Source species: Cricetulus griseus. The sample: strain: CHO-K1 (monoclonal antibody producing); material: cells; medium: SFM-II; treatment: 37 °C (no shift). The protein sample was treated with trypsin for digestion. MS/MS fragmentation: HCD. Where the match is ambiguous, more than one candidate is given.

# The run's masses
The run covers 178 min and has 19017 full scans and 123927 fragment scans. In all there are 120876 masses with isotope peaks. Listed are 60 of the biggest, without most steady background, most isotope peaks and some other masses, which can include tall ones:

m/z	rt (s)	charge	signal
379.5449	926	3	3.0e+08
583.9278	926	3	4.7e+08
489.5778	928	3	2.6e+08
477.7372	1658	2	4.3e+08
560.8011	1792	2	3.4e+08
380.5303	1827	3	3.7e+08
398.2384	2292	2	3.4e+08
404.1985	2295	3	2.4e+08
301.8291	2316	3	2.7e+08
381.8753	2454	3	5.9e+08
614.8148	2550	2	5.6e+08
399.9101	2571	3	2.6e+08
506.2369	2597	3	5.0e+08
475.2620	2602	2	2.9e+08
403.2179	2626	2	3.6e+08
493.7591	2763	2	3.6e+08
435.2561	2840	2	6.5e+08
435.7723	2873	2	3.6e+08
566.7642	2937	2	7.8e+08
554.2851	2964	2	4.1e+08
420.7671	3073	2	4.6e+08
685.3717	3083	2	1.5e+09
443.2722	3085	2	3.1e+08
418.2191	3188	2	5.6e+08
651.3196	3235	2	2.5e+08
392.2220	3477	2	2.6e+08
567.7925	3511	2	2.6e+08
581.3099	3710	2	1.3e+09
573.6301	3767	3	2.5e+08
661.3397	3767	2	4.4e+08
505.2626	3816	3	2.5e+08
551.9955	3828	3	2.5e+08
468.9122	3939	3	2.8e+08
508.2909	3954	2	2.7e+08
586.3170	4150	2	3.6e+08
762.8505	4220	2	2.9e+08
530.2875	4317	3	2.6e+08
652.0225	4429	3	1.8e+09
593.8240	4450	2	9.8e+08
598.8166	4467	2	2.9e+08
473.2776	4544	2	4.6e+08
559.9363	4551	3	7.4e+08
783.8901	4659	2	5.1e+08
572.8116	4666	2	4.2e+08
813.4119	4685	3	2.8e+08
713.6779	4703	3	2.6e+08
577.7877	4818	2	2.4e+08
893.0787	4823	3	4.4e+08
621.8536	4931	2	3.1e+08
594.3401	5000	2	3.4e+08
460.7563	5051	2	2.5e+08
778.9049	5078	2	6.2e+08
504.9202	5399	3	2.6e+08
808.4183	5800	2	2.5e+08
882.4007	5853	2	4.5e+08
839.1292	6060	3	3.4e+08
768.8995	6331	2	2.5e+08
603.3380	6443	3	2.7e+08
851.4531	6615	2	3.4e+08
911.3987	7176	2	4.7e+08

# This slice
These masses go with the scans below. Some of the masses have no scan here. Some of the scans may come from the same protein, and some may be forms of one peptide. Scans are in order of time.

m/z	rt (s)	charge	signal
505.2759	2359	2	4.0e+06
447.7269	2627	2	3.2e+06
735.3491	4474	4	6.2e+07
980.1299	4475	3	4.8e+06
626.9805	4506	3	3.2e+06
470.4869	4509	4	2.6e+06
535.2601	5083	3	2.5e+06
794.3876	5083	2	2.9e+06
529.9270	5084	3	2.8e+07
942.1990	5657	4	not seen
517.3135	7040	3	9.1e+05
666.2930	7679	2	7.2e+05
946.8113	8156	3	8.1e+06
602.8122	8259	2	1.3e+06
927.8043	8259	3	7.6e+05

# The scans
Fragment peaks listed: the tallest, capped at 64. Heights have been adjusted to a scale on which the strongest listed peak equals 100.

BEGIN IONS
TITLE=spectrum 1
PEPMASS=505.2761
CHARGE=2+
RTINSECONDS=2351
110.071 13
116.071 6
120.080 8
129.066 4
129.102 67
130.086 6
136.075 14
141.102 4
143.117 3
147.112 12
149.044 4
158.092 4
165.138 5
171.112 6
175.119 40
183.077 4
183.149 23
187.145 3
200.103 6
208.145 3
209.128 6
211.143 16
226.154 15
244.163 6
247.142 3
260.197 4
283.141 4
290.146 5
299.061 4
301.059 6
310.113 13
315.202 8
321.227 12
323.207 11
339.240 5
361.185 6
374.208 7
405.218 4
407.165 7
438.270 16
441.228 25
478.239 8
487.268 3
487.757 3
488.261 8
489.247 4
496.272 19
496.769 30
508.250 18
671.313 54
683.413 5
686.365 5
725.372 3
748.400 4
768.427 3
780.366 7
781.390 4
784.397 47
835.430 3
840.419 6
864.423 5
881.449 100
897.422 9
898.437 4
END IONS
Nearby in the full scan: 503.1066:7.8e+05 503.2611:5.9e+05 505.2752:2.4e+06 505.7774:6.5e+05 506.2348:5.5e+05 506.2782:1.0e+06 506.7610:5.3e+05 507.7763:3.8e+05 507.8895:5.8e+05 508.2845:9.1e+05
Sequence: KPLYFADR (99%)
Assignments: {"881.449": "y7", "671.313": "y5", "784.397": "y6", "175.119": "y1", "441.228": "y7^2", "183.149": "int. PL-CO", "496.272": "precursor-H2O^2", "508.250": "y4", "211.143": "int. PL", "226.154": "b2", "136.075": "imm. Y", "321.227": "b3-H2O", "120.080": "imm. F", "374.208": "int. PLY", "209.128": "b2-NH3", "361.185": "y3", "339.240": "b3", "864.423": "y7-NH3", "290.146": "y2", "158.092": "y1-NH3", "208.145": "b2-H2O", "835.430": "b7"}

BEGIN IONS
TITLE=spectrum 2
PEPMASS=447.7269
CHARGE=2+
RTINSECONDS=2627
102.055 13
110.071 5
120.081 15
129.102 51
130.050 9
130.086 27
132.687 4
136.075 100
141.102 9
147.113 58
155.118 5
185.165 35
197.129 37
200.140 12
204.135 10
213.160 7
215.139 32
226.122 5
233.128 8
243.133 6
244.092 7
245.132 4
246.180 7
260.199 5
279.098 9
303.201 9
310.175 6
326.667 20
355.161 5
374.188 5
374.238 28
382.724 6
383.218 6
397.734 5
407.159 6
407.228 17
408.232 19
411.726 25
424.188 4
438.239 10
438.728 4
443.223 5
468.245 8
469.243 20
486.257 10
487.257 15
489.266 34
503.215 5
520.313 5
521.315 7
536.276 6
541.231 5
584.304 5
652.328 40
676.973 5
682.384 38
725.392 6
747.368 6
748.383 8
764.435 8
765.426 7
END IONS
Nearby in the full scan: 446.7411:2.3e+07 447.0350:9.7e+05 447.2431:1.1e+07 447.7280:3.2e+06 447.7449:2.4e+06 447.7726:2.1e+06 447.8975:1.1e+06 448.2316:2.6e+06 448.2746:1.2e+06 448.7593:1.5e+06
Sequence: ELYDAGVK (90%)
Assignments: {"136.075": "imm. Y", "147.113": "y1", "129.102": "y1-H2O", "652.328": "y6", "489.266": "y5", "215.139": "a2", "374.238": "y4", "130.086": "y1-NH3", "326.667": "y6^2", "102.055": "a1", "279.098": "int. YD", "303.201": "y3", "748.383": "y7-NH3", "246.180": "y2", "244.092": "int. DAG", "243.133": "b2", "503.215": "b4-H2O", "438.728": "precursor-H2O^2"}

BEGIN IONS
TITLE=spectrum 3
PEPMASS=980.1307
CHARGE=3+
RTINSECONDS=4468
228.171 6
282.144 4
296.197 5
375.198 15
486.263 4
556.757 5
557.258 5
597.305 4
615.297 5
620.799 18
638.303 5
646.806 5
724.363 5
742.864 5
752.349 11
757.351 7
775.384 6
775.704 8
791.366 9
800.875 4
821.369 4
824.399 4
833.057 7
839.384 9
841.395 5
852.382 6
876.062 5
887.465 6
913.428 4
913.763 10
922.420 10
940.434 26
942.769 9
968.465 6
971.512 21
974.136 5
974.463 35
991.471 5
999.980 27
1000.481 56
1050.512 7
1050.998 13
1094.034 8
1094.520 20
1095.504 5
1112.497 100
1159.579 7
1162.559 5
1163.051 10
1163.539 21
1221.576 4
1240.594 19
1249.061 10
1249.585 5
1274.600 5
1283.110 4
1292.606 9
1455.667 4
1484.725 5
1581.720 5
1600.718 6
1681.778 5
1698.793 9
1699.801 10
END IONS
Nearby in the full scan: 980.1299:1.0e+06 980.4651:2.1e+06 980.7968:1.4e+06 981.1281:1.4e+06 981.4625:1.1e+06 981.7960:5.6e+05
Sequence: LSLEGDHSTPPSAYGSVKPYTNFDAER (90%)
Assignments: {"1112.497": "y9", "1000.481": "y18^2 iso1", "974.463": "precursor-NH3^3", "999.980": "y18^2", "940.434": "b9", "1094.520": "b21^2", "1240.594": "y10", "620.799": "y10^2", "375.198": "y3", "752.349": "b7", "1699.801": "y15-H2O", "1163.051": "y21^2 iso1", "913.763": "y25^3 iso1", "922.420": "b9-H2O", "1292.606": "b13", "791.366": "b16-H2O^2", "839.384": "b8", "1698.793": "b17", "1094.034": "y20^2", "1050.512": "y19^2", "852.382": "y7", "228.171": "int. VK", "724.363": "a7", "557.258": "y9^2 iso1", "615.297": "b6", "1162.559": "y21^2", "646.806": "b13^2", "296.197": "b3-H2O", "556.757": "y9^2", "991.471": "y18-NH3^2", "974.136": "precursor-H2O^3", "1581.720": "b16-H2O", "1274.600": "b13-H2O", "821.369": "b8-H2O", "913.428": "y25^3", "1221.576": "b12", "282.144": "int. PPS", "1455.667": "b14"}

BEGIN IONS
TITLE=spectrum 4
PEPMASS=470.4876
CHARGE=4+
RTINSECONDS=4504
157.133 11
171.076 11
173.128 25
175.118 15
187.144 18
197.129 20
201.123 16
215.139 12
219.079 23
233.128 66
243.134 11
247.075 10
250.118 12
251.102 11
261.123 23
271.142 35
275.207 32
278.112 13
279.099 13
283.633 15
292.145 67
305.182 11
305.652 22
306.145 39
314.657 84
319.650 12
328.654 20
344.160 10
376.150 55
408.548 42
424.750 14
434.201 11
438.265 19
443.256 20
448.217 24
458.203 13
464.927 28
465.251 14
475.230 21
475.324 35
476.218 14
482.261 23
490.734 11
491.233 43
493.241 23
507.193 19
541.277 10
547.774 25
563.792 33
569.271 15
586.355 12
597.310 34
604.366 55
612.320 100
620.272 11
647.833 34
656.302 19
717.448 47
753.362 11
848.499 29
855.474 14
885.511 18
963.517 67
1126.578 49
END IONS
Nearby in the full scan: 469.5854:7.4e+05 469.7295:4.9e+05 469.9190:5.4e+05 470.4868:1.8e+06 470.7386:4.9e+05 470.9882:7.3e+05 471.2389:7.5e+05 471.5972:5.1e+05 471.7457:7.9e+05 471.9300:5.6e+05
Sequence: YKNYSPYDMLESIKK (99%)
Assignments: {"612.320": "y10^2", "963.517": "y8", "376.150": "int. PYD", "604.366": "y5", "1126.578": "y9", "717.448": "y6", "408.548": "y10^3", "475.324": "y4", "563.792": "y9^2", "275.207": "y2", "848.499": "y7", "493.241": "int. KNYS", "482.261": "y8^2", "328.654": "b5^2", "507.193": "int. PYDM", "656.302": "b5", "569.271": "b4", "424.750": "y7^2", "319.650": "b5-H2O^2", "586.355": "y5-H2O", "620.272": "int. PYDML", "753.362": "b6", "541.277": "a4"}

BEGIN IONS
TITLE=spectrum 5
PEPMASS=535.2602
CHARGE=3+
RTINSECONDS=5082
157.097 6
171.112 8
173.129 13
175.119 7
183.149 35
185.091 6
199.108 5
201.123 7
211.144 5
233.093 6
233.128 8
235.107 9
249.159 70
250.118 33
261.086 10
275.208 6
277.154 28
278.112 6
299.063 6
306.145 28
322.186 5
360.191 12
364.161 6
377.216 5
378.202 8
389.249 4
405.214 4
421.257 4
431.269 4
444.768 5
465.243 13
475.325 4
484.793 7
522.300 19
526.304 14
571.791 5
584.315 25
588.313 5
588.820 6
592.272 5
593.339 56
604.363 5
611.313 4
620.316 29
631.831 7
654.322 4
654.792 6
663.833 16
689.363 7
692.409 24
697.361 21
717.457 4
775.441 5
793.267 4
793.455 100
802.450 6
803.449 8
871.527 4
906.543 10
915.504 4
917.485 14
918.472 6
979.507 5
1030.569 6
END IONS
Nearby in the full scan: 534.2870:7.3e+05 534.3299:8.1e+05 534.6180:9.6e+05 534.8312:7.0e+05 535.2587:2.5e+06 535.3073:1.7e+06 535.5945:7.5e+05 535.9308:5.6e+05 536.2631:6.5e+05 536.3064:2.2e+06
Relative to scan 4, the neutral mass is about 275.16 Da lighter. The peaks in common include scan 4's y2, y4, y5 and y6.
Sequence: NYSPYDM(+15.99)LESIKK (99%)
Assignments: {"250.118": "a2", "620.316": "y10^2", "663.833": "y11^2", "261.086": "b2-NH3", "631.831": "y11-CH4SO^2", "278.112": "b2", "275.208": "y2", "604.363": "y5", "979.507": "y8", "571.791": "y9^2", "611.313": "y10-H2O^2", "475.325": "y4", "717.457": "y6"}

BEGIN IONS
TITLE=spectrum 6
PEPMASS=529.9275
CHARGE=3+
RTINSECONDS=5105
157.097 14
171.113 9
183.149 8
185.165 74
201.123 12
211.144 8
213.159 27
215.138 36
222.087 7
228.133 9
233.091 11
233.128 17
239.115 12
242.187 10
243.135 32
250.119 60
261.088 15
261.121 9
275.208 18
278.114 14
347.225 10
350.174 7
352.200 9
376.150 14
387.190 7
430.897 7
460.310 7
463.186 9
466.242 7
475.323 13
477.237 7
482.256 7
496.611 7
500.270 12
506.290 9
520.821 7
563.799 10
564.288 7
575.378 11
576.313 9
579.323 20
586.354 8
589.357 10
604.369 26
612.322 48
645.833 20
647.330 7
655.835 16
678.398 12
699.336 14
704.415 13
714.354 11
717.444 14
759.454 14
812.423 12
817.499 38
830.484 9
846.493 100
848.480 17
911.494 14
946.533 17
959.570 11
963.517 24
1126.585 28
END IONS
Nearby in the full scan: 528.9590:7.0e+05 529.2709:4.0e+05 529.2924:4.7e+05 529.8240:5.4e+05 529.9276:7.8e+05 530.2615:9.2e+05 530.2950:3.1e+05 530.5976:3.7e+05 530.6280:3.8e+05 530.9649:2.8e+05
Compared with scan 5, the neutral mass is about 16.00 Da lighter. Shared peaks include scan 5's b2, y2, y4, y5 and y6. Shifted by that mass, divided by the ion's charge: scan 5's y8 to 963.517, y9^2 to 563.799, y10^2 to 612.322, y11^2 to 655.835.
Sequence: NYSPYDMLESIKK (99%)
Assignments: {"250.119": "a2", "612.322": "y10^2", "1126.585": "y9", "604.369": "y5", "963.517": "y8", "275.208": "y2", "848.480": "y7", "655.835": "y11^2", "261.088": "b2-NH3", "717.444": "y6", "376.150": "int. PYD", "278.114": "b2", "475.323": "y4", "563.799": "y9^2", "830.484": "y7-H2O", "586.354": "y5-H2O", "647.330": "y11-NH3^2", "482.256": "y8^2"}

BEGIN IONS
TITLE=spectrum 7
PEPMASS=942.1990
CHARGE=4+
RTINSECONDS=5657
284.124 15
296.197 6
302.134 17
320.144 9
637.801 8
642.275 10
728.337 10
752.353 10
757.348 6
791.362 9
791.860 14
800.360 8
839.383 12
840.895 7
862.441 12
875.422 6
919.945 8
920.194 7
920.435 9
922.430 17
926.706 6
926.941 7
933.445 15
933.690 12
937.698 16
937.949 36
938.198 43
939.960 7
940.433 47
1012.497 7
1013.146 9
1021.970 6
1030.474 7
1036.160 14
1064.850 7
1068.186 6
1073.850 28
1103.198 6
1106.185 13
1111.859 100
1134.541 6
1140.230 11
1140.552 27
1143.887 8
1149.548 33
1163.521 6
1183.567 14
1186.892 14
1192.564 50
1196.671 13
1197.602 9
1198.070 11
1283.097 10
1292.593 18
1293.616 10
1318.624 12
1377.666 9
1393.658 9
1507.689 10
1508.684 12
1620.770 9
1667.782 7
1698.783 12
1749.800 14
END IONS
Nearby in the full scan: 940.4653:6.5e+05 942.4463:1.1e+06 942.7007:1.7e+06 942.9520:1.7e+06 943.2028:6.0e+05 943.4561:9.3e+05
Compared with scan 3, the neutral mass is about 827.40 Da heavier. Shared peaks include that scan's b7, b8, b9, b13 and b17.
Sequence: LSLEGDHSTPPSAYGSVKPYTNFDAERDALNIETA (90%)
Assignments: {"1111.859": "b31^3", "1192.564": "b33^3", "940.433": "b9", "938.198": "precursor-NH3^4 iso1", "937.949": "precursor-NH3^4", "1149.548": "b32^3", "1073.850": "b30^3", "1292.593": "b13", "922.430": "b9-H2O", "302.134": "y3-H2O", "937.698": "precursor-H2O^4", "1036.160": "b29^3", "791.860": "b16-H2O^2 iso1", "839.383": "b8", "1698.783": "b17", "1507.689": "y28^2", "728.337": "b14^2", "752.353": "b7", "791.362": "b16-H2O^2", "320.144": "y3", "800.360": "b16^2", "637.801": "b13-H2O^2", "840.895": "b17-H2O^2", "296.197": "b3-H2O", "1134.541": "b11"}

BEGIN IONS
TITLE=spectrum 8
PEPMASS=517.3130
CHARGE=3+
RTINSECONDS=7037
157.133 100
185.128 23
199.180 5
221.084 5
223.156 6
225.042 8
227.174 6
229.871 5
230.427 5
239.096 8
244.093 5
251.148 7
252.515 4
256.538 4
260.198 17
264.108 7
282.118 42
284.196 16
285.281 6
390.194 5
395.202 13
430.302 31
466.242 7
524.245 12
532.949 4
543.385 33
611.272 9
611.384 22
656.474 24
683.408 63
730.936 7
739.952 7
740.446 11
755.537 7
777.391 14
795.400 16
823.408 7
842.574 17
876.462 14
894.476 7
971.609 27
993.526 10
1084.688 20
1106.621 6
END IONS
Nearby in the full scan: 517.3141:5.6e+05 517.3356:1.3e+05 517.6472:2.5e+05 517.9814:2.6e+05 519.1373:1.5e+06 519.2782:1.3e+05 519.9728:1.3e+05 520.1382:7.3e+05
Sequence: ALSGHLESVILGLLK (99%)
Assignments: {"157.133": "a2", "683.408": "y13^2", "282.118": "int. SGH", "543.385": "y5", "430.302": "y4", "971.609": "y9", "656.474": "y6", "185.128": "b2", "611.384": "y11^2", "1084.688": "y10", "842.574": "y8", "260.198": "y2", "284.196": "int. ILG", "795.400": "b8", "777.391": "b8-H2O", "876.462": "b9-H2O", "395.202": "int. LSGH", "894.476": "b9", "251.148": "int. HL", "739.952": "y14^2", "264.108": "int. SGH-H2O", "466.242": "b5", "730.936": "y14-H2O^2", "755.537": "y7", "227.174": "int. IL", "223.156": "int. HL-CO", "199.180": "int. IL-CO"}

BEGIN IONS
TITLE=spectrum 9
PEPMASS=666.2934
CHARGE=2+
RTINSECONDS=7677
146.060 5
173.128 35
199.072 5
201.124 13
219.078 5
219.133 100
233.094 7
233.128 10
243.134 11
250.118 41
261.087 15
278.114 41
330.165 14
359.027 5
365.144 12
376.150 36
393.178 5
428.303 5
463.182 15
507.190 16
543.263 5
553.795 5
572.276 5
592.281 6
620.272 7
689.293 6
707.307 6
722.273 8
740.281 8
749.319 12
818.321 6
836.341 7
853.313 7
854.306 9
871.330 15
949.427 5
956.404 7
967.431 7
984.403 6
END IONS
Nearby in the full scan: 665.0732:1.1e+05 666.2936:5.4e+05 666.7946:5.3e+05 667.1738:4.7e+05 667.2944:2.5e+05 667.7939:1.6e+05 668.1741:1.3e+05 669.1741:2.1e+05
Sequence: NYSPYDMLESI (99%)
Assignments: {"219.133": "y2", "278.114": "b2", "250.118": "a2", "376.150": "int. PYD", "507.190": "int. PYDM", "871.330": "b7", "261.087": "b2-NH3", "463.182": "int. SPYD", "330.165": "y3-H2O", "201.124": "y2-H2O", "749.319": "int. PYDMLE", "365.144": "b3", "243.134": "int. LE", "854.306": "b7-NH3", "740.281": "b6", "722.273": "b6-H2O", "853.313": "b7-H2O", "620.272": "int. PYDML", "967.431": "y8", "984.403": "b8", "949.427": "y8-H2O"}

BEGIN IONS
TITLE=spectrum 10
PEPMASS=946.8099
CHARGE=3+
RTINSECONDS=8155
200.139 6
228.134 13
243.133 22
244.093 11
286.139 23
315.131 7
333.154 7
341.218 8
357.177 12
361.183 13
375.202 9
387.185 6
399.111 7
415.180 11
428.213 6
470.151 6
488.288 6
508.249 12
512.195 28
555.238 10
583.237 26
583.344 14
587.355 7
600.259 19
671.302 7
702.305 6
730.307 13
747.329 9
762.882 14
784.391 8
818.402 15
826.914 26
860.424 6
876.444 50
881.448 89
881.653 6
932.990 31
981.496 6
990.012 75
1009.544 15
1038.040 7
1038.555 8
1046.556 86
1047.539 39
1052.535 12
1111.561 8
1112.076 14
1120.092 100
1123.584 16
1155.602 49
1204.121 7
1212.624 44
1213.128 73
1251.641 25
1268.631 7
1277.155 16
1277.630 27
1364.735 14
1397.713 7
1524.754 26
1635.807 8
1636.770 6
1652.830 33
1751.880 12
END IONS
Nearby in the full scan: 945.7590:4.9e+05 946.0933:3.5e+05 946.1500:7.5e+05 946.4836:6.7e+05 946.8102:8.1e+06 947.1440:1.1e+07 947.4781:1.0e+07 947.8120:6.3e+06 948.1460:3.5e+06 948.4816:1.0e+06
Against scan 1, the neutral mass is about 1828.87 Da heavier. The peaks in common include that scan's y3, y4, y5, y6 and y7.
Sequence: GDLENAFLNLVQC(+57.02)IQNKPLYFADR (99%)
Assignments: {"1120.092": "y18^2", "881.448": "y7", "1046.556": "y17^2", "990.012": "y16^2", "1213.128": "y20^2 iso1", "876.444": "y14^2", "1155.602": "y19^2", "1212.624": "y20^2", "1652.830": "y13", "932.990": "y15^2", "512.195": "b5-NH3", "826.914": "y13^2", "583.237": "b6-NH3", "1524.754": "y12", "1251.641": "y10", "286.139": "b3", "243.133": "int. LE", "600.259": "b6", "1277.155": "y21^2", "1123.584": "y9", "1009.544": "y8", "818.402": "y13-NH3^2", "1364.735": "y11", "762.882": "y12^2", "228.134": "int. LN", "730.307": "b7-NH3", "361.183": "y3", "508.249": "y4", "1751.880": "y14", "357.177": "int. LEN", "244.093": "int. EN", "415.180": "b4", "375.202": "int. FLN", "747.329": "b7", "1635.807": "y13-NH3", "784.391": "y6", "341.218": "int. LNL", "1111.561": "y18-NH3^2", "333.154": "int. NAF", "1204.121": "y20-NH3^2", "671.302": "y5", "1268.631": "y21-NH3^2", "1038.040": "y17-NH3^2", "315.131": "int. ENA", "387.185": "a4", "428.213": "int. LENA", "488.288": "int. FLNL", "981.496": "y16-NH3^2", "200.139": "int. LN-CO"}

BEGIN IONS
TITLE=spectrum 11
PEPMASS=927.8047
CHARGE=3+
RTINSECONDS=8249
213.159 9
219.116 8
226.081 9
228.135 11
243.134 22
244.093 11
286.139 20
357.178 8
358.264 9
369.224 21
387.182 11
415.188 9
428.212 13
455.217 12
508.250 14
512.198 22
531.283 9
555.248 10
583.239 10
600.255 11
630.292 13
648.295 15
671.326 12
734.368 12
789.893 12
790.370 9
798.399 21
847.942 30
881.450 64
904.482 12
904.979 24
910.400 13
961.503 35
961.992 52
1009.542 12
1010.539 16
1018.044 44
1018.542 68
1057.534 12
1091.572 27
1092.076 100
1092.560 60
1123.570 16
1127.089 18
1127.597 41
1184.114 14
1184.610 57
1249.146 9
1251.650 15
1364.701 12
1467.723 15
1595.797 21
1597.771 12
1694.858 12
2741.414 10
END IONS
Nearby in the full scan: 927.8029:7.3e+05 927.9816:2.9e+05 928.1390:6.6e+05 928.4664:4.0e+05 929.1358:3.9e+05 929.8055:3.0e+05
Compared with scan 10, the neutral mass is about 57.02 Da lighter. Shared peaks include scan 10's b3, b4, b6, y4, y7, y8, y9 and y10. Shifted by that mass, divided by the ion's charge: that scan's y12 to 1467.723, y12^2 to 734.368, y13 to 1595.797, y13^2 to 798.399, y14 to 1694.858.
Sequence: GDLENAFLNLVQCIQNKPLYFADR (99%)
Assignments: {"1018.542": "y17^2 iso1", "881.450": "y7", "1018.044": "y17^2", "1127.597": "y19^2 iso1", "961.503": "y16^2", "847.942": "y14^2", "1091.572": "y18^2", "904.979": "y15^2 iso1", "512.198": "b5-NH3", "243.134": "int. LE", "798.399": "y13^2", "1595.797": "y13", "286.139": "b3", "1127.089": "y19^2", "1123.570": "y9", "1251.650": "y10", "1467.723": "y12", "1184.114": "y20^2", "508.250": "y4", "428.212": "int. LENA", "904.482": "y15^2", "1694.858": "y14", "789.893": "y13-NH3^2", "1009.542": "y8", "671.326": "y5", "734.368": "y12^2", "600.255": "b6", "244.093": "int. EN", "228.135": "int. LN", "583.239": "b6-NH3", "226.081": "int. EN-H2O", "415.188": "b4", "213.159": "int. LV", "357.178": "int. LEN"}

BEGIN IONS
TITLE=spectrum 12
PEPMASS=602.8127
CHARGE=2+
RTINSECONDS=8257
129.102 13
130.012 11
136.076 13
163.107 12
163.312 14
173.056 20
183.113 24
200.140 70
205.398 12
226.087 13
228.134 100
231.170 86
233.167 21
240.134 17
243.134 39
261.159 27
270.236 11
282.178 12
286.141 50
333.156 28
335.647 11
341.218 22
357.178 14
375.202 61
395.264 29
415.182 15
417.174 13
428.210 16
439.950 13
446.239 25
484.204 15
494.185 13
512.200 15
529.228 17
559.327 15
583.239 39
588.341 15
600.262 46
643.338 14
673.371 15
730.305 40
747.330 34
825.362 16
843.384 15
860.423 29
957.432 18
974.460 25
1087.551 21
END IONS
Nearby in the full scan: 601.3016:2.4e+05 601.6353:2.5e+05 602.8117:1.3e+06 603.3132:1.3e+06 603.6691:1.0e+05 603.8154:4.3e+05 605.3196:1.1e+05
Compared with scan 11, this peptide measures about 1576.78 Da lighter. Shared peaks include scan 11's b3, b4 and b6.
Sequence: GDLENAFLNLV (99%)
Assignments: {"231.170": "y2", "375.202": "int. FLN", "286.141": "b3", "600.262": "b6", "730.305": "b7-NH3", "583.239": "b6-NH3", "747.330": "b7", "860.423": "b8", "333.156": "int. NAF", "974.460": "b9", "446.239": "int. NAFL", "341.218": "int. LNL", "1087.551": "b10", "173.056": "b2", "957.432": "b9-NH3", "529.228": "b5", "843.384": "b8-NH3", "512.200": "b5-NH3", "588.341": "y5-NH3", "415.182": "b4", "357.178": "int. LEN"}

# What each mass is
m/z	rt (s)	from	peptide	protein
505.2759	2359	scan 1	KPLYFADR	Anxa2
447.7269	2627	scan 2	ELYDAGVK	Anxa2
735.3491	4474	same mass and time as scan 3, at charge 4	LSLEGDHSTPPSAYGSVKPYTNFDAER	Anxa2
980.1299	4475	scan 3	LSLEGDHSTPPSAYGSVKPYTNFDAER	Anxa2
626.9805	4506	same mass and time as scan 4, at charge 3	YKNYSPYDMLESIKK	Anxa2
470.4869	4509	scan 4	YKNYSPYDMLESIKK	Anxa2
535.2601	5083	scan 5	NYSPYDM(+15.99)LESIKK	Anxa2
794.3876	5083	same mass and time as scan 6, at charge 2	NYSPYDMLESIKK	Anxa2
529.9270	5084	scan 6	NYSPYDMLESIKK	Anxa2
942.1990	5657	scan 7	LSLEGDHSTPPSAYGSVKPYTNFDAERDALNIETA	Anxa2
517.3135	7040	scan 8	ALSGHLESVILGLLK	Anxa2
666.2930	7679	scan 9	NYSPYDMLESI	Anxa2
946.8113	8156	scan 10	GDLENAFLNLVQC(+57.02)IQNKPLYFADR	Anxa2
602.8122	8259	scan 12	GDLENAFLNLV	Anxa2
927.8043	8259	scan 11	GDLENAFLNLVQCIQNKPLYFADR	Anxa2

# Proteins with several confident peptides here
- Scans 1, 2, 3, 4, 5, 6, 7, 8, 9, 10, 11 and 12: 10 peptides of Annexin (Anxa2, A0A8C2QG32). These scans cover residues 11-45, 90-104, 197-204, 232-246 and 250-273 of its 339 residues.